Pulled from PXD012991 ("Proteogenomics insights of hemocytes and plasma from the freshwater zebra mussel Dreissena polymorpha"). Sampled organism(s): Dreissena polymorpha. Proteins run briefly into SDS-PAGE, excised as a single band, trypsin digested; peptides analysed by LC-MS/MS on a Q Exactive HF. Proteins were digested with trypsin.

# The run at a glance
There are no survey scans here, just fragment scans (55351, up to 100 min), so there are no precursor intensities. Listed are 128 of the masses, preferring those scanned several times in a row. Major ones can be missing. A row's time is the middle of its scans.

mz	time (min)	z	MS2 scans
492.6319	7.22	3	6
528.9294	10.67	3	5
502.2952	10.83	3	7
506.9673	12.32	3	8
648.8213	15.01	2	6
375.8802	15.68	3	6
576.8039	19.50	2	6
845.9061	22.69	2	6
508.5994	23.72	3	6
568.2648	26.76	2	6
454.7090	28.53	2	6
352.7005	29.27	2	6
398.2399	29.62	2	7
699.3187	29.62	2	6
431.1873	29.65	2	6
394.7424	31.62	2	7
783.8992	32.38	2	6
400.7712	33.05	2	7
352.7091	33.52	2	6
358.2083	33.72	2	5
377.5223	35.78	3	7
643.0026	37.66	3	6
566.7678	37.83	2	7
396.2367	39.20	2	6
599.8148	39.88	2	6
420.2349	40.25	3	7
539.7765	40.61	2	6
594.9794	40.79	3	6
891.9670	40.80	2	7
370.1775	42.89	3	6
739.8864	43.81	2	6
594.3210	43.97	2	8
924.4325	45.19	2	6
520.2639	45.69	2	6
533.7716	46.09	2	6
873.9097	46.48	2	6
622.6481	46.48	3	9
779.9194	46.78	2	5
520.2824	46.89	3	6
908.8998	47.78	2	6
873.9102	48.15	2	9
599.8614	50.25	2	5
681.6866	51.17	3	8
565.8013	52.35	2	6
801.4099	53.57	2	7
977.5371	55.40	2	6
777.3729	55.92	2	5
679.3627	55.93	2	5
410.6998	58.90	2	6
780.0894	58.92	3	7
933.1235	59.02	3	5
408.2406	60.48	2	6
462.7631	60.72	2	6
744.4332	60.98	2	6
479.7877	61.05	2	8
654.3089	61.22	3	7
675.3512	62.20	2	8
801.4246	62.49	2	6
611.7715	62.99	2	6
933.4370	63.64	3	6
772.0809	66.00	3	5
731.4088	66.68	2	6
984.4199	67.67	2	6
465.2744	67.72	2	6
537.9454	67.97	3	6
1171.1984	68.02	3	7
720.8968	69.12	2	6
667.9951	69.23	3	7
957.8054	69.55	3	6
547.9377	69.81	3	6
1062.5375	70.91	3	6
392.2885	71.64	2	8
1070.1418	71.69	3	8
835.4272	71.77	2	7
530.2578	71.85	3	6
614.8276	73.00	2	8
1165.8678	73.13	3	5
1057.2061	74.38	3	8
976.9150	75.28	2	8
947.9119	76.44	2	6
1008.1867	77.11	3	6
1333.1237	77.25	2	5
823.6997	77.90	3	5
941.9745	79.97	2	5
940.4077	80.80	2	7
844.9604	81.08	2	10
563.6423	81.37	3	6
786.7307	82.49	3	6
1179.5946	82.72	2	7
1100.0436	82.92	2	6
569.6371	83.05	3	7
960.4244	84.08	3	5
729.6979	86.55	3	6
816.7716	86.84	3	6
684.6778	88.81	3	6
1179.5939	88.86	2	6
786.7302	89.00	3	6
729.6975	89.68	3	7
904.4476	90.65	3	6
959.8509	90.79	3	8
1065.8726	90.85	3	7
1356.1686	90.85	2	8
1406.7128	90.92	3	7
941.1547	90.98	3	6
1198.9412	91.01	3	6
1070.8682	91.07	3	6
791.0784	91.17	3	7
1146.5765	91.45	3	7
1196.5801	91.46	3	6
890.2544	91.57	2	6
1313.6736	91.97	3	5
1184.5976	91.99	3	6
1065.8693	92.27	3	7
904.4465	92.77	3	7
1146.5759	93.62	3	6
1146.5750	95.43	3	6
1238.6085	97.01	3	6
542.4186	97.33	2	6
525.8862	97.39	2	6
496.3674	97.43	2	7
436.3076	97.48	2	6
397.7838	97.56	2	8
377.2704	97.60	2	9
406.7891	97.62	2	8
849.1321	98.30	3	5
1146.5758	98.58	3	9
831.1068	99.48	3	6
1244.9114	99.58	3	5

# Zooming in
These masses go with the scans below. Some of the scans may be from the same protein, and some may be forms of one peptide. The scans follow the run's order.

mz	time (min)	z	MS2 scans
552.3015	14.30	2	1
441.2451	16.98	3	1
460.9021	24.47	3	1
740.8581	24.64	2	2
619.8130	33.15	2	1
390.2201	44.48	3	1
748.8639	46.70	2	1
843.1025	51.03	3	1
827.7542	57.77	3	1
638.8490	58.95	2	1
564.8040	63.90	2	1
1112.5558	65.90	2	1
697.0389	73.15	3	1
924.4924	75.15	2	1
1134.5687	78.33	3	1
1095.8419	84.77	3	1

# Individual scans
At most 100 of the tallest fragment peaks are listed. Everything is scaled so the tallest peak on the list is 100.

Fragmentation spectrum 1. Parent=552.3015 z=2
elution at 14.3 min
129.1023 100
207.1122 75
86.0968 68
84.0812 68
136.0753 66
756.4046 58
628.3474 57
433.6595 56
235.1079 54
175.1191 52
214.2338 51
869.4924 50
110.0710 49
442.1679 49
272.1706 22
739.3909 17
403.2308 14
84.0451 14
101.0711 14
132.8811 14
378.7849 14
Fragment matches: {"175.1191": "y1", "272.1706": "y2", "628.3474": "y5", "756.4046": "y6", "869.4924": "y7", "235.1079": "b2", "739.3909": "y6-NH3", "207.1122": "a2", "84.0451": "imm Q-NH3", "84.0812": "imm K-NH3", "86.0968": "imm L/I", "101.0711": "imm Q", "136.0753": "imm Y"}
Interpretation: AYLQNNKPR
How sure: confident
Competing matches: nothing close

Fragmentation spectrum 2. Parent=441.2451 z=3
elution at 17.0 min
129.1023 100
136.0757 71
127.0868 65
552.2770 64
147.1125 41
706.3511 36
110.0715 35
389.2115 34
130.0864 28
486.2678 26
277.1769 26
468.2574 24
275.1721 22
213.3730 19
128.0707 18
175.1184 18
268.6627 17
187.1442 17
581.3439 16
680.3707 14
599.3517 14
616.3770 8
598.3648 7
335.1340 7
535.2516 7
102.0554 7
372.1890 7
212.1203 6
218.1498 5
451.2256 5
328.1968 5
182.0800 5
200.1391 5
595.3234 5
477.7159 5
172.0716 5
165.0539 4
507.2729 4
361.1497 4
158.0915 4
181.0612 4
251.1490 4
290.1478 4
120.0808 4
Fragment matches: nothing assigned
Interpretation: no peptide assigned

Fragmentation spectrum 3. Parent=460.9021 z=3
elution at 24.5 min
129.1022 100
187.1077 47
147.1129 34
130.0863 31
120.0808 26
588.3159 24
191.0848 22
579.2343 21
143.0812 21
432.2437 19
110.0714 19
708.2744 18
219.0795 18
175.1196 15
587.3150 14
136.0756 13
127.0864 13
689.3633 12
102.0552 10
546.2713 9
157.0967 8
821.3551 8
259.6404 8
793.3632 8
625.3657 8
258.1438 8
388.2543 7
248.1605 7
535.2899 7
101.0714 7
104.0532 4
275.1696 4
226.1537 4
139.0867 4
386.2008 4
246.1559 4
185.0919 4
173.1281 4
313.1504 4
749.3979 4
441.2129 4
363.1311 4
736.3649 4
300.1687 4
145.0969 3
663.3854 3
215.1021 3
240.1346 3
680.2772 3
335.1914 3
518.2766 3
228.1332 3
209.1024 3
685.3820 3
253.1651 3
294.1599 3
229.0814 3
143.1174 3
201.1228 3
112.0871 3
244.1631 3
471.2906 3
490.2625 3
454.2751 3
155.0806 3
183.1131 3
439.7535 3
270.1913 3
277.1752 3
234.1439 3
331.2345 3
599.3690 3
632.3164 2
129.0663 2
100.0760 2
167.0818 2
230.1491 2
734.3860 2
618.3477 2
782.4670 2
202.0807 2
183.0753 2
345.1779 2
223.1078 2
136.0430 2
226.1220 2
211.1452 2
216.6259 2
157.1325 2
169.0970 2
Fragment matches: {"147.1129": "y1", "248.1605": "y2", "335.1914": "y3", "432.2437": "y4", "216.6259": "y4 2+", "579.2343": "b4", "708.2744": "b5", "821.3551": "b6", "129.1022": "y1-H2O", "130.0863": "y1-NH3", "230.1491": "y2-H2O", "680.2772": "a5", "793.3632": "a6", "102.0552": "imm E", "112.0871": "imm R-NH3", "120.0808": "imm F"}
Interpretation: RC(+57.02)FDELKPSTK
How sure: confident
Competing matches: nothing close

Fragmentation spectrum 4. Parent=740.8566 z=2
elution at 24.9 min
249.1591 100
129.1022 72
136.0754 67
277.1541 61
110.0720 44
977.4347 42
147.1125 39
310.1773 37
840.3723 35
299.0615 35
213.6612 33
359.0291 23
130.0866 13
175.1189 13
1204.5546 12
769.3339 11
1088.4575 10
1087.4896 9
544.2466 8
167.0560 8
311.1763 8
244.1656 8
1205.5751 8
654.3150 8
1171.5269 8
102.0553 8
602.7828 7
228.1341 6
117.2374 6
Fragment matches: {"147.1125": "y1", "310.1773": "y2", "654.3150": "y5", "769.3339": "y6", "840.3723": "y7", "977.4347": "y8", "1204.5546": "y10", "602.7828": "y10 2+", "277.1541": "b2", "1171.5269": "b10", "129.1022": "y1-H2O", "130.0866": "y1-NH3", "1087.4896": "y9-H2O", "1088.4575": "y9-NH3", "544.2466": "y9-H2O 2+", "249.1591": "a2", "228.1341": "internal-VQ", "102.0553": "imm E", "110.0720": "imm H", "136.0754": "imm Y"}
Interpretation: YIVQHADNTEYK
How sure: confident
Competing matches: nothing close

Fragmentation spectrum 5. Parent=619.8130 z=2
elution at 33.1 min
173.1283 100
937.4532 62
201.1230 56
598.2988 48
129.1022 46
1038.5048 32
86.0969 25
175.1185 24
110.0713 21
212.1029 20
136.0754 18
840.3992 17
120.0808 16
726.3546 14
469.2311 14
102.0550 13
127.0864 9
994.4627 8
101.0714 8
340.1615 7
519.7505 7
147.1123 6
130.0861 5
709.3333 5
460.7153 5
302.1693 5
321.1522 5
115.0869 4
Fragment matches: {"175.1185": "y1", "598.2988": "y4", "726.3546": "y5", "840.3992": "y6", "937.4532": "y7", "469.2311": "y7 2+", "1038.5048": "y8", "519.7505": "y8 2+", "201.1230": "b2", "302.1693": "b3", "321.1522": "y2-NH3", "709.3333": "y5-NH3", "460.7153": "y7-NH3 2+", "173.1283": "a2", "212.1029": "internal-PN", "340.1615": "internal-PNQ", "101.0714": "imm Q", "136.0754": "imm Y"}
Interpretation: TVTPNQPYYR
How sure: confident
Competing matches: nothing close

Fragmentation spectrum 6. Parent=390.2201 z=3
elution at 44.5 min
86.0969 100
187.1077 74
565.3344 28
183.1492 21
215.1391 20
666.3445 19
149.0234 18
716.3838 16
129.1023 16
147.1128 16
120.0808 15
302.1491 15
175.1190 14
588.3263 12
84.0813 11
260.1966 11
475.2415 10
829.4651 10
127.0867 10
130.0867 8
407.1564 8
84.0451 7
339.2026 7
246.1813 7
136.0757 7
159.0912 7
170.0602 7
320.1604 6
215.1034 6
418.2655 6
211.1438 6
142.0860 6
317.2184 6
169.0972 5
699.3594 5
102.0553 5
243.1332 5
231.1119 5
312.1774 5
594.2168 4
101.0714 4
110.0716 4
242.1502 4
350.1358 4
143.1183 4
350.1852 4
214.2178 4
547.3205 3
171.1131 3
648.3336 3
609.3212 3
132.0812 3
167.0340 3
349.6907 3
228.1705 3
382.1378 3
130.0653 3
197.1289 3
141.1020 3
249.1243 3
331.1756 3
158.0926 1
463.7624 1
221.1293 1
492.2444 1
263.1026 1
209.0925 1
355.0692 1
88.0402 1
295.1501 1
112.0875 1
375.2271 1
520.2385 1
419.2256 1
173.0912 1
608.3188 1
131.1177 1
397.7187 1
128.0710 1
Fragment matches: {"175.1190": "y1", "312.1774": "y2", "475.2415": "y3", "588.3263": "y4", "716.3838": "y5", "829.4651": "y6", "463.7624": "y7 2+", "243.1332": "b2", "158.0926": "y1-NH3", "295.1501": "y2-NH3", "699.3594": "y5-NH3", "350.1852": "y5-NH3 2+", "215.1391": "a2", "339.2026": "internal-PLQ", "84.0451": "imm E-H2O", "86.0969": "imm L/I", "101.0714": "imm Q", "102.0553": "imm E", "110.0716": "imm H", "112.0875": "imm R-NH3", "136.0757": "imm Y"}
Interpretation: IEPLQIYHR
How sure: confident
Competing matches: nothing close

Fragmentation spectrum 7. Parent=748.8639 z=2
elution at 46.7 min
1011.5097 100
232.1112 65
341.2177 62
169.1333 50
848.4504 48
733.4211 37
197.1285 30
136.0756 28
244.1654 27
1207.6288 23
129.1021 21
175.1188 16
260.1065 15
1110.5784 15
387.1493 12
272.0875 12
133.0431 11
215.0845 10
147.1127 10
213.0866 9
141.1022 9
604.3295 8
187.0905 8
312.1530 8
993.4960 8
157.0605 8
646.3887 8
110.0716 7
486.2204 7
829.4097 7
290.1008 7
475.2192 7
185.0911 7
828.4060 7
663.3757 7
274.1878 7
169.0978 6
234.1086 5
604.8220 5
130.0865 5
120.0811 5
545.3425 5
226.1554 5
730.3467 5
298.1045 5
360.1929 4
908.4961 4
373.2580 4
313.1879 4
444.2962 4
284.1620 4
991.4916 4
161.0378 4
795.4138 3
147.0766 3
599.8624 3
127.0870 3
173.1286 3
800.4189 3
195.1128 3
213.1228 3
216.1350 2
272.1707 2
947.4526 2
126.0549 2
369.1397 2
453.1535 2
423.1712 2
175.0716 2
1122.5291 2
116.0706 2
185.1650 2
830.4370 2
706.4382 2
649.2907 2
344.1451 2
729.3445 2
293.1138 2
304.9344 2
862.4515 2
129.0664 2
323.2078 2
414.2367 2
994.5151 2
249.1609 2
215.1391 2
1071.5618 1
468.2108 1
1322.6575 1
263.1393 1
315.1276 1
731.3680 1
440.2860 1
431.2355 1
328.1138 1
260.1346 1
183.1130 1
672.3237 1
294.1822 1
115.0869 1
Fragment matches: {"175.1188": "y1", "274.1878": "y2", "373.2580": "y3", "444.2962": "y4", "545.3425": "y5", "646.3887": "y6", "733.4211": "y7", "848.4504": "y8", "1011.5097": "y9", "1110.5784": "y10", "1207.6288": "y11", "604.3295": "y11 2+", "1322.6575": "y12", "175.0716": "b2", "290.1008": "b3", "387.1493": "b4", "486.2204": "b5", "649.2907": "b6", "830.4370": "y8-H2O", "993.4960": "y9-H2O", "157.0605": "b2-H2O", "272.0875": "b3-H2O", "369.1397": "b4-H2O", "468.2108": "b5-H2O", "147.0766": "a2", "169.1333": "internal-PV-CO", "185.0911": "internal-DP-CO", "197.1285": "internal-PV", "213.0866": "internal-DP", "263.1393": "internal-VY", "360.1929": "internal-PVY", "475.2192": "internal-DPVY", "136.0756": "imm Y"}
Interpretation: SSDPVYDSTTAVVR
How sure: confident
Competing matches: nothing close
Looks chimeric with: C(+57.02)VPSKTEEGVYEC(+57.02)VYVPPK, charge 3, m/z 747.69; its peaks: y1 147.1127, y2 244.1654, b2 260.1065, y3 341.2177, y4 440.2860, y7 862.4515, y8 991.4916

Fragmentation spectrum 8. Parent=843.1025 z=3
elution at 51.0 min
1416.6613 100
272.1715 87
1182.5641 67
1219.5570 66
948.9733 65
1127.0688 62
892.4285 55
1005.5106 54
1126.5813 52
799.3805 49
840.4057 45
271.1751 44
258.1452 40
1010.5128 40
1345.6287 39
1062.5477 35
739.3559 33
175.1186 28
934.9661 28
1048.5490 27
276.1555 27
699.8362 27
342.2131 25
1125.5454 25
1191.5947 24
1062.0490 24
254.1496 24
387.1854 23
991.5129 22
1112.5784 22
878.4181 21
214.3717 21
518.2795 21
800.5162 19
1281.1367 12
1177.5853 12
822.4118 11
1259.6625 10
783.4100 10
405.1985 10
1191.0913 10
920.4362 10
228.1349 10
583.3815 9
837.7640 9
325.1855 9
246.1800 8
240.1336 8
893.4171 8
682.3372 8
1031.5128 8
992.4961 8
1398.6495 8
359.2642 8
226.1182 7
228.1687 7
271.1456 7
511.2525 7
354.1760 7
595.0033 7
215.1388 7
Fragment matches: {"276.1555": "y2", "405.1985": "y3", "518.2795": "y4", "783.4100": "b6", "1398.6495": "b11", "699.8362": "b11 2+", "799.3805": "b13 2+", "892.4285": "b14 2+", "948.9733": "b15 2+", "1005.5106": "b16 2+", "1062.0490": "b17 2+", "1126.5813": "b18 2+", "1191.0913": "b19 2+", "258.1452": "y2-H2O", "387.1854": "y3-H2O", "1112.5784": "y9-NH3", "992.4961": "y16-H2O 2+", "1182.5641": "b19-NH3 2+", "1062.5477": "b17 2+ isotope", "1191.5947": "b19 2+ isotope"}
Interpretation: LRQQQEQSERDAQWLILEEK
How sure: fairly confident
Competing matches: nothing close

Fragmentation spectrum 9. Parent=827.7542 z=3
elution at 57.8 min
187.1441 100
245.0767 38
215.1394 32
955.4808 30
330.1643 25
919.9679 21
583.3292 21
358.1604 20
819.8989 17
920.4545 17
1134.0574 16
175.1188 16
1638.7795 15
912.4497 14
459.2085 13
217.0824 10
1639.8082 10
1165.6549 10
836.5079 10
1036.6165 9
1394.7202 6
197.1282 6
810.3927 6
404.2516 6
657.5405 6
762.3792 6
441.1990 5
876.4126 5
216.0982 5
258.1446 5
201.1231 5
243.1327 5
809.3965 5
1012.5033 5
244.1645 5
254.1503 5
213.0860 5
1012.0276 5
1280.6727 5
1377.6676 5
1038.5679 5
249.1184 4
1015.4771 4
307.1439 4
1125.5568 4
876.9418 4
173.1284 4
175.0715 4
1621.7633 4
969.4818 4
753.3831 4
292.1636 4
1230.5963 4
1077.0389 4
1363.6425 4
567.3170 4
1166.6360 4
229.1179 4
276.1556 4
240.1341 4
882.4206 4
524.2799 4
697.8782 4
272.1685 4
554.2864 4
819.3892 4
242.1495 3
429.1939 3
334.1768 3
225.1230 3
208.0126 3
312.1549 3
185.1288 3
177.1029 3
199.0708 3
Fragment matches: {"276.1556": "y2", "404.2516": "y3", "567.3170": "y4", "836.5079": "y6", "1036.6165": "y8", "1165.6549": "y9", "583.3292": "y9 2+", "1280.6727": "y10", "1394.7202": "y11", "697.8782": "y11 2+", "762.3792": "y12 2+", "1638.7795": "y13", "819.8989": "y13 2+", "919.9679": "y15 2+", "955.4808": "y16 2+", "1012.0276": "y17 2+", "1134.0574": "y19 2+", "215.1394": "b2", "330.1643": "b3", "459.2085": "b4", "258.1446": "y2-H2O", "753.3831": "y12-H2O 2+", "1621.7633": "y13-NH3", "1125.5568": "y19-NH3 2+", "197.1282": "b2-H2O", "312.1549": "b3-H2O", "441.1990": "b4-H2O", "554.2864": "b5-H2O", "187.1441": "a2", "173.1284": "internal-SI-CO", "185.1288": "internal-IA", "199.0708": "internal-ES-H2O", "201.1231": "internal-SI", "217.0824": "internal-ES", "225.1230": "internal-EI-H2O", "229.1179": "internal-ID", "243.1327": "internal-EI", "245.0767": "internal-DE", "292.1636": "internal-YK", "358.1604": "internal-IDE"}
Interpretation: TIDEIASIDENDESLRLYKEK
How sure: confident
Competing matches: nothing close

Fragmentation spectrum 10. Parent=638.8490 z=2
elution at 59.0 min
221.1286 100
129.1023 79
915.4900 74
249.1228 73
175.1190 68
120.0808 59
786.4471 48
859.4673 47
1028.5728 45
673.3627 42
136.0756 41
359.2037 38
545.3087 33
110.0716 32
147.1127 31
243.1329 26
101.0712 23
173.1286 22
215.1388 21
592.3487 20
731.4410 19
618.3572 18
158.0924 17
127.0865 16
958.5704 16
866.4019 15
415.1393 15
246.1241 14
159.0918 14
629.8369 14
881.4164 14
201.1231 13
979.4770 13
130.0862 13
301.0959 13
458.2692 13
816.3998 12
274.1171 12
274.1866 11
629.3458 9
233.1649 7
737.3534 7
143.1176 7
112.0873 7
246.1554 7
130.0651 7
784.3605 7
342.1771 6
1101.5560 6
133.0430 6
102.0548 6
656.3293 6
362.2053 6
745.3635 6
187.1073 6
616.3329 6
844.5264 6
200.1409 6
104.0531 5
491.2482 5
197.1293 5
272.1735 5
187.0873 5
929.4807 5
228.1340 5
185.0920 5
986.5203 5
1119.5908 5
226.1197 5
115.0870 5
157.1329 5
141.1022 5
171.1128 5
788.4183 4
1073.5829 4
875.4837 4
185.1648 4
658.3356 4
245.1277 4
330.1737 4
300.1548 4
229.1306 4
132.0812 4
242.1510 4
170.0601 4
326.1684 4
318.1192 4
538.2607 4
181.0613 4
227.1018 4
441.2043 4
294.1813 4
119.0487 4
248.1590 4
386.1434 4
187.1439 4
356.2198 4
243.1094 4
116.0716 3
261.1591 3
Fragment matches: {"175.1190": "y1", "359.2037": "y3", "458.2692": "y4", "545.3087": "y5", "673.3627": "y6", "786.4471": "y7", "915.4900": "y8", "1028.5728": "y9", "249.1228": "b2", "362.2053": "b3", "491.2482": "b4", "158.0924": "y1-NH3", "245.1277": "y2-NH3", "342.1771": "y3-NH3", "221.1286": "a2", "629.8369": "prec-H2O 2+", "185.0920": "internal-PS", "187.1073": "internal-SV", "197.1293": "internal-VP", "215.1388": "internal-IE-CO", "233.1649": "internal-FI-CO", "242.1510": "internal-LQ", "243.1329": "internal-IE", "261.1591": "internal-FI", "356.2198": "internal-IEL", "101.0712": "imm Q", "102.0548": "imm E", "112.0873": "imm R-NH3", "120.0808": "imm F"}
Interpretation: TFIELQSVPSR
How sure: confident
Competing matches: nothing close

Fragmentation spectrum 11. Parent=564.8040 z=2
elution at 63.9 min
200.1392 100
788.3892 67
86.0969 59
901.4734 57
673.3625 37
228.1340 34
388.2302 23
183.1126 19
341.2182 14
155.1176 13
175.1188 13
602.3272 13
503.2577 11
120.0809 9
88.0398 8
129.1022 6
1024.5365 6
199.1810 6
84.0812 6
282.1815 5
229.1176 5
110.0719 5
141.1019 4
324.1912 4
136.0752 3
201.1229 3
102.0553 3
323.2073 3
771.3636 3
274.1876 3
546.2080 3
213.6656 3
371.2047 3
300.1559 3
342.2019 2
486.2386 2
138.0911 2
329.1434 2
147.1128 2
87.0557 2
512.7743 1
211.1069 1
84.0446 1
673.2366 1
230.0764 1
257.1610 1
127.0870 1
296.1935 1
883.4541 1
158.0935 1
Fragment matches: {"175.1188": "y1", "274.1876": "y2", "388.2302": "y3", "503.2577": "y4", "602.3272": "y5", "673.3625": "y6", "788.3892": "y7", "901.4734": "y8", "228.1340": "b2", "341.2182": "b3", "158.0935": "y1-NH3", "257.1610": "y2-NH3", "371.2047": "y3-NH3", "771.3636": "y7-NH3", "211.1069": "b2-NH3", "323.2073": "b3-H2O", "324.1912": "b3-NH3", "87.0557": "a1", "200.1392": "a2", "201.1229": "internal-LD-CO", "229.1176": "internal-LD", "230.0764": "internal-DN", "300.1559": "internal-LDA", "329.1434": "internal-VDN", "342.2019": "internal-LLD", "86.0969": "imm L/I", "88.0398": "imm D"}
Interpretation: NLLDAVDNVR
How sure: confident
Competing matches: nothing close

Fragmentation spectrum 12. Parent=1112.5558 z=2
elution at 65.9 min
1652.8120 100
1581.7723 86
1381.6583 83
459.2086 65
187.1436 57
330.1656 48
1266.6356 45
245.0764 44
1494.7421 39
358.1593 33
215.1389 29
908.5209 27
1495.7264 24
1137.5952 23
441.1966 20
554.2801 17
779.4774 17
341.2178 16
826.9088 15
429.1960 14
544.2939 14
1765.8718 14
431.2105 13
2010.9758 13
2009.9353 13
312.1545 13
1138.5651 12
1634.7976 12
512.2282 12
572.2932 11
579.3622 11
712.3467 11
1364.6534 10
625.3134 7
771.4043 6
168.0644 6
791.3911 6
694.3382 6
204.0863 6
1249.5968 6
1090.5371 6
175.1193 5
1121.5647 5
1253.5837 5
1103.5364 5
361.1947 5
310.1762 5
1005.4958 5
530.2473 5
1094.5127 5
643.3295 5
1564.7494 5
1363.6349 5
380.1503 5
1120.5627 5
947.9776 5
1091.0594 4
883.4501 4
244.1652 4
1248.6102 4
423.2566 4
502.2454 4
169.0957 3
Relative to scan 9, this peptide measures about 257.14 Da lighter. The peaks in common include that scan's b2, b3 and b4. Moved by the same mass: scan 9's y4 to 310.1762 (y2 here), y6 to 579.3622 (y4 here), y8 to 779.4774 (y6 here), y9 to 908.5209 (y7 here), y11 to 1137.5952 (y9 here).
Fragment matches: {"310.1762": "y2", "423.2566": "y3", "579.3622": "y4", "779.4774": "y6", "908.5209": "y7", "1137.5952": "y9", "1266.6356": "y10", "1381.6583": "y11", "1494.7421": "y12", "1581.7723": "y13", "791.3911": "y13 2+", "1652.8120": "y14", "826.9088": "y14 2+", "883.4501": "y15 2+", "947.9776": "y16 2+", "1005.4958": "y17 2+", "215.1389": "b2", "330.1656": "b3", "459.2086": "b4", "572.2932": "b5", "643.3295": "b6", "1120.5627": "y9-NH3", "1248.6102": "y10-H2O", "1249.5968": "y10-NH3", "1564.7494": "y13-NH3", "1634.7976": "y14-H2O", "312.1545": "b3-H2O", "441.1966": "b4-H2O", "554.2801": "b5-H2O", "625.3134": "b6-H2O", "712.3467": "b7-H2O", "187.1436": "a2", "431.2105": "a4", "544.2939": "a5", "245.0764": "internal-DE", "358.1593": "internal-IDE", "429.1960": "internal-DEIA", "1121.5647": "y9-NH3 isotope"}
Interpretation: TIDEIASIDENDESLRLYK
How sure: confident
Competing matches: nothing close

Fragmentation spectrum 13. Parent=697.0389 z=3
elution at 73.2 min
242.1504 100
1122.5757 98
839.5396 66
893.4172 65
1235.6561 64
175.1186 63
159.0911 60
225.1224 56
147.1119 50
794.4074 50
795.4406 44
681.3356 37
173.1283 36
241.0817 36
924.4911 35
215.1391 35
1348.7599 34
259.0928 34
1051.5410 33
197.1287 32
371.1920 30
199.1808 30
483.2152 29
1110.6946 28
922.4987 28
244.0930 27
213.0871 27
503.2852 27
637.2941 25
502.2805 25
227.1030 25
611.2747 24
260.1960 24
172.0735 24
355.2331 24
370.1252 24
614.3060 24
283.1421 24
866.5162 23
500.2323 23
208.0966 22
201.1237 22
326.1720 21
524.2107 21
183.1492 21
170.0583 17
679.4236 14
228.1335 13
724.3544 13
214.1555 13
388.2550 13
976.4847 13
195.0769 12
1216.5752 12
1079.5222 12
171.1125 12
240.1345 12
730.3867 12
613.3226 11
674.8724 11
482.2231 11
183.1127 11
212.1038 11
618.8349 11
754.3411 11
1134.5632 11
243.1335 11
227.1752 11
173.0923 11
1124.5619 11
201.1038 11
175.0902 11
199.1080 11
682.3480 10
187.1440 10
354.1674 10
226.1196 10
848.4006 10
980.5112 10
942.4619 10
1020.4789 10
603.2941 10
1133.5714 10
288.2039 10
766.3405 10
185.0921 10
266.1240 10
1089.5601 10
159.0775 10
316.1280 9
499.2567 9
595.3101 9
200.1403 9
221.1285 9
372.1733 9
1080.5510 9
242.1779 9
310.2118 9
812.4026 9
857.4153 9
Fragment matches: {"147.1119": "y1", "260.1960": "y2", "388.2550": "y3", "503.2852": "y4", "794.4074": "y6", "922.4987": "y7", "1051.5410": "y8", "1122.5757": "y9", "1235.6561": "y10", "1348.7599": "y11", "674.8724": "y11 2+", "795.4406": "y13 2+", "924.4911": "y15 2+", "242.1504": "b2", "371.1920": "b3", "500.2323": "b4", "613.3226": "b5", "614.3060": "y5-NH3", "730.3867": "y12-NH3 2+", "225.1224": "b2-NH3", "354.1674": "b3-NH3", "482.2231": "b4-H2O", "483.2152": "b4-NH3", "595.3101": "b5-H2O", "724.3544": "b6-NH3", "214.1555": "a2", "355.2331": "internal-LQL", "372.1733": "internal-EEL"}
Interpretation: LQEELQLLAEKYQDQLK
How sure: fairly confident
Competing matches: nothing close

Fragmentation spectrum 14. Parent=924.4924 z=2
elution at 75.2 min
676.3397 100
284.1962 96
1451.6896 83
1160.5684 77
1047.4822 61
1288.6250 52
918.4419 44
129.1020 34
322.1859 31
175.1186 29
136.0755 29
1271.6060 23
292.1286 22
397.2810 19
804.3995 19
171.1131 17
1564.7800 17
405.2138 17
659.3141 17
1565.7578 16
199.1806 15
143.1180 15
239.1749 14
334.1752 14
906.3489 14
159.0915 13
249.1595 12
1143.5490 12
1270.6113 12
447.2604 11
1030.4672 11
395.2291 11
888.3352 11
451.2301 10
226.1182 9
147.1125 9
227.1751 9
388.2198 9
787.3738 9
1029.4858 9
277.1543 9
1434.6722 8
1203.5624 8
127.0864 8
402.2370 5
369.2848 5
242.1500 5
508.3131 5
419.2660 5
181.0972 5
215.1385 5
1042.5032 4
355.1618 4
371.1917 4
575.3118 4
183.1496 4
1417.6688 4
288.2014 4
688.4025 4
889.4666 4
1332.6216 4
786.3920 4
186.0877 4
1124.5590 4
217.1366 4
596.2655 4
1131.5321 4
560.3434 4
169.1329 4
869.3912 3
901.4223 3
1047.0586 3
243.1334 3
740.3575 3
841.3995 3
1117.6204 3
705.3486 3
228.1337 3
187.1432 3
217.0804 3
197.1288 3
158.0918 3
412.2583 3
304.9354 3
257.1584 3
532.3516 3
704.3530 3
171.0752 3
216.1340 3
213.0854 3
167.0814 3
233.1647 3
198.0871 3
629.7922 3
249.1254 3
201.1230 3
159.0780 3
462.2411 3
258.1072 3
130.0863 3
Fragment matches: {"175.1186": "y1", "322.1859": "y2", "451.2301": "y3", "676.3397": "y5", "804.3995": "y6", "918.4419": "y7", "1047.4822": "y8", "1160.5684": "y9", "1288.6250": "y10", "1451.6896": "y11", "1564.7800": "y12", "171.1131": "b2", "284.1962": "b3", "397.2810": "b4", "560.3434": "b5", "688.4025": "b6", "158.0918": "y1-NH3", "659.3141": "y5-NH3", "786.3920": "y6-H2O", "787.3738": "y6-NH3", "901.4223": "y7-NH3", "1030.4672": "y8-NH3", "1143.5490": "y9-NH3", "1270.6113": "y10-H2O", "1271.6060": "y10-NH3", "1434.6722": "y11-NH3", "143.1180": "a2", "369.2848": "a4", "532.3516": "a5", "199.1806": "internal-LI-CO", "215.1385": "internal-LE-CO", "226.1182": "internal-QP", "227.1751": "internal-LI", "242.1500": "internal-QL", "243.1334": "internal-LE", "249.1595": "internal-IY-CO", "258.1072": "internal-QE", "277.1543": "internal-IY", "292.1286": "internal-YQ", "355.1618": "internal-PQE", "371.1917": "internal-QLE", "405.2138": "internal-IYQ", "136.0755": "imm Y"}
Interpretation: GLIIYQLENQPQEFR
How sure: fairly confident
Competing matches: nothing close

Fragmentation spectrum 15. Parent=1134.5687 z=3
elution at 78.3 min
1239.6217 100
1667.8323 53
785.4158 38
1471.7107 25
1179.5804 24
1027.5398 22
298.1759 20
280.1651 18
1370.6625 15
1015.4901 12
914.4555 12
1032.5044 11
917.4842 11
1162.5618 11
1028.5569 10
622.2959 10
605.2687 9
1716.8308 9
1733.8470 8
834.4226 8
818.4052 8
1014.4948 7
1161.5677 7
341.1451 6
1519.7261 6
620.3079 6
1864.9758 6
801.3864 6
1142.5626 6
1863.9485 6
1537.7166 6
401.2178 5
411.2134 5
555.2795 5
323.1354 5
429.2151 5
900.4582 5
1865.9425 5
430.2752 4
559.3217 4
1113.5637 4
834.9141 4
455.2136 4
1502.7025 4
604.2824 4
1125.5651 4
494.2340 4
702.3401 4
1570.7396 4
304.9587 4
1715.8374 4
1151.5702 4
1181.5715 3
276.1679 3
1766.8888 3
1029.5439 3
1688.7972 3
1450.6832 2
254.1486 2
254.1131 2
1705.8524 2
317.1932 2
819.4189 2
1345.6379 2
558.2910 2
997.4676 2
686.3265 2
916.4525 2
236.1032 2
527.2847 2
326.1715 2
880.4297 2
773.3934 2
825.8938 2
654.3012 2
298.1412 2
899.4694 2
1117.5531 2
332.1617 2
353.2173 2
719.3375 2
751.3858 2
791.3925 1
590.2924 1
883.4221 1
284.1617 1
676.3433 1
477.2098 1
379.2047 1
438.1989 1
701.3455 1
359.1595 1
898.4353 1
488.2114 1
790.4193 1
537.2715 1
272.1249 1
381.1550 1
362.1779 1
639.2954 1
Fragment matches: {"317.1932": "y3", "430.2752": "y4", "559.3217": "y5", "280.1651": "y5 2+", "785.4158": "y7", "914.4555": "y8", "1027.5398": "y9", "1142.5626": "y10", "1239.6217": "y11", "620.3079": "y11 2+", "1370.6625": "y12", "1471.7107": "y13", "1667.8323": "y15", "834.4226": "y15 2+", "1766.8888": "y16", "1863.9485": "y17", "379.2047": "b3", "494.2340": "b4", "622.2959": "b5", "719.3375": "b6", "818.4052": "b7", "917.4842": "b8", "1032.5044": "b9", "1179.5804": "b10", "590.2924": "b10 2+", "1450.6832": "b13", "1537.7166": "b14", "1733.8470": "b16", "825.8938": "y15-NH3 2+", "362.1779": "b3-NH3", "477.2098": "b4-NH3", "604.2824": "b5-H2O", "605.2687": "b5-NH3", "701.3455": "b6-H2O", "801.3864": "b7-NH3", "899.4694": "b8-H2O", "900.4582": "b8-NH3", "1014.4948": "b9-H2O", "1015.4901": "b9-NH3", "1161.5677": "b10-H2O", "1162.5618": "b10-NH3", "1345.6379": "b12-H2O", "1519.7261": "b14-H2O", "1715.8374": "b16-H2O", "1716.8308": "b16-NH3", "790.4193": "a7", "1705.8524": "a16", "254.1131": "internal-PSS-H2O", "272.1249": "internal-PSS", "284.1617": "internal-SPV", "298.1759": "internal-PVT", "326.1715": "internal-PDL", "332.1617": "internal-FPS", "341.1451": "internal-DQP", "429.2151": "internal-PVTM", "455.2136": "internal-PDLE", "555.2795": "internal-PSSSPV", "558.2910": "internal-PVVDF"}
Interpretation: QLHDQPVVDFPSSSPVPVTMPDLEPEEIAAR with an M+1 precursor
How sure: confident
Competing matches: nothing close

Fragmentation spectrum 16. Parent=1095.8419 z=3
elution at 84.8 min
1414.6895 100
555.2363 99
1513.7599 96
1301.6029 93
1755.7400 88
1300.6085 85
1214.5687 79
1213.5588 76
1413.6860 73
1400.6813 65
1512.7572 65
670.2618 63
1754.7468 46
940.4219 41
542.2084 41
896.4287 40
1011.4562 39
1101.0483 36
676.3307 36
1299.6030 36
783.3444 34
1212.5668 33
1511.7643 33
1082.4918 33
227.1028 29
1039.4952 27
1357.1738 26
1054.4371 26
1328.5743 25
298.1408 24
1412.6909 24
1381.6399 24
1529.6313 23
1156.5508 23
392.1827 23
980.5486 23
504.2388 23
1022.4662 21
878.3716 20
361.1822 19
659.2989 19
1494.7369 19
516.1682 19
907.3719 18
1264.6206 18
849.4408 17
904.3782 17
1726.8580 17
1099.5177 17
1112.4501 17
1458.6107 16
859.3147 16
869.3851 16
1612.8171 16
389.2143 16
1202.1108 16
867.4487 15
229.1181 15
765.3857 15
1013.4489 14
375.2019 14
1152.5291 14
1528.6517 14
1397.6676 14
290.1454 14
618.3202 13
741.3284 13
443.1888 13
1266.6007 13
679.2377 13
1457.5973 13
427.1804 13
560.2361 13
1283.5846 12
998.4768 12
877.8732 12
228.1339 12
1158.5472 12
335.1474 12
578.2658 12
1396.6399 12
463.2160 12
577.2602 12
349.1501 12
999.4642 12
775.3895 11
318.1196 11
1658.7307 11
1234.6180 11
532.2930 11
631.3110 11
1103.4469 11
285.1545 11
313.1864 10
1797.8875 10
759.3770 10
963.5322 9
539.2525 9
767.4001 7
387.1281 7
Fragment matches: {"335.1474": "y2", "555.2363": "y4", "670.2618": "y5", "783.3444": "y6", "392.1827": "y6 2+", "896.4287": "y7", "1011.4562": "y8", "1082.4918": "y9", "1328.5743": "y11", "1457.5973": "y12", "1528.6517": "y13", "1754.7468": "y15", "877.8732": "y15 2+", "313.1864": "b4", "867.4487": "b9", "980.5486": "b10", "318.1196": "y2-NH3", "539.2525": "b6-NH3", "849.4408": "b9-H2O", "963.5322": "b10-NH3", "1397.6676": "b14-H2O", "1511.7643": "b15-NH3", "298.1408": "internal-PEA", "427.1804": "internal-PEAE", "542.2084": "internal-PEAED", "878.3716": "y15 2+ isotope", "1458.6107": "y12 isotope", "1512.7572": "b15-NH3 isotope", "1513.7599": "b15-NH3 2nd isotope", "1755.7400": "y15 isotope"}
Interpretation: IAGANEPLTITC(+57.02)SSLPEAEDMADLIDGYC(+57.02)R with an M+3 precursor
How sure: fairly confident
Competing matches: nothing close

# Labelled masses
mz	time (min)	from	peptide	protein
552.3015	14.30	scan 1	AYLQNNKPR	non-specific protein-tyrosine kinase (A0A9D4H8F9)
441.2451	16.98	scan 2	unassigned	-
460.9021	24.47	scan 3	RC(+57.02)FDELKPSTK	mRNA export factor (A0A9D4CSB4)
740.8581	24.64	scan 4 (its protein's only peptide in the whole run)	YIVQHADNTEYK	Uncharacterized protein (A0A9D4G3B6) (rests on one peptide)
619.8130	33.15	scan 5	TVTPNQPYYR	Protein tweety homolog (A0A9D4LRJ9)
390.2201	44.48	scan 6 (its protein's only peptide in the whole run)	IEPLQIYHR	Uncharacterized protein (A0A9D3YYN3) (rests on one peptide)
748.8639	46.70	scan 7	SSDPVYDSTTAVVR	non-specific protein-tyrosine kinase (A0A9D4H8F9)
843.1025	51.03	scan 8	LRQQQEQSERDAQWLILEEK	non-specific protein-tyrosine kinase (A0A9D4H8F9)
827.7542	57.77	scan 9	TIDEIASIDENDESLRLYKEK	Uncharacterized protein (A0A9D4LSH6)
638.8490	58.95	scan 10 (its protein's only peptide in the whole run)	TFIELQSVPSR	BZIP domain-containing protein (A0A9D4R410) (rests on one peptide)
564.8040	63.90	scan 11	NLLDAVDNVR	non-specific protein-tyrosine kinase (A0A9D4H8F9)
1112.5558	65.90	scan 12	TIDEIASIDENDESLRLYK	Uncharacterized protein (A0A9D4LSH6)
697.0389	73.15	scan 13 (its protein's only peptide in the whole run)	LQEELQLLAEKYQDQLK	Uncharacterized protein (A0A9D4GIM9) (rests on one peptide)
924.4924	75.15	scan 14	GLIIYQLENQPQEFR	mRNA export factor (A0A9D4CSB4)
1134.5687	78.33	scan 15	QLHDQPVVDFPSSSPVPVTMPDLEPEEIAAR with an M+1 precursor	non-specific protein-tyrosine kinase (A0A9D4H8F9)
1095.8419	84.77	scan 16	IAGANEPLTITC(+57.02)SSLPEAEDMADLIDGYC(+57.02)R with an M+3 precursor	non-specific protein-tyrosine kinase (A0A9D4H8F9)

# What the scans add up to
- Scans 1, 7, 8, 11, 15 and 16: 6 peptides of non-specific protein-tyrosine kinase (DPMN_104811, A0A9D4H8F9). These scans cover residues 256-285, 473-481, 825-875, 965-978 and 1078-1087 of its 1096 residues.
- Scans 3 and 14: 2 peptides of mRNA export factor (DPMN_056770, A0A9D4CSB4). These scans cover residues 195-209 and 360-370 of its 372 residues.
- Scans 9 and 12: 2 peptides of Uncharacterized protein (DPMN_025020, A0A9D4LSH6). These scans cover residues 26-46 of its 60 residues.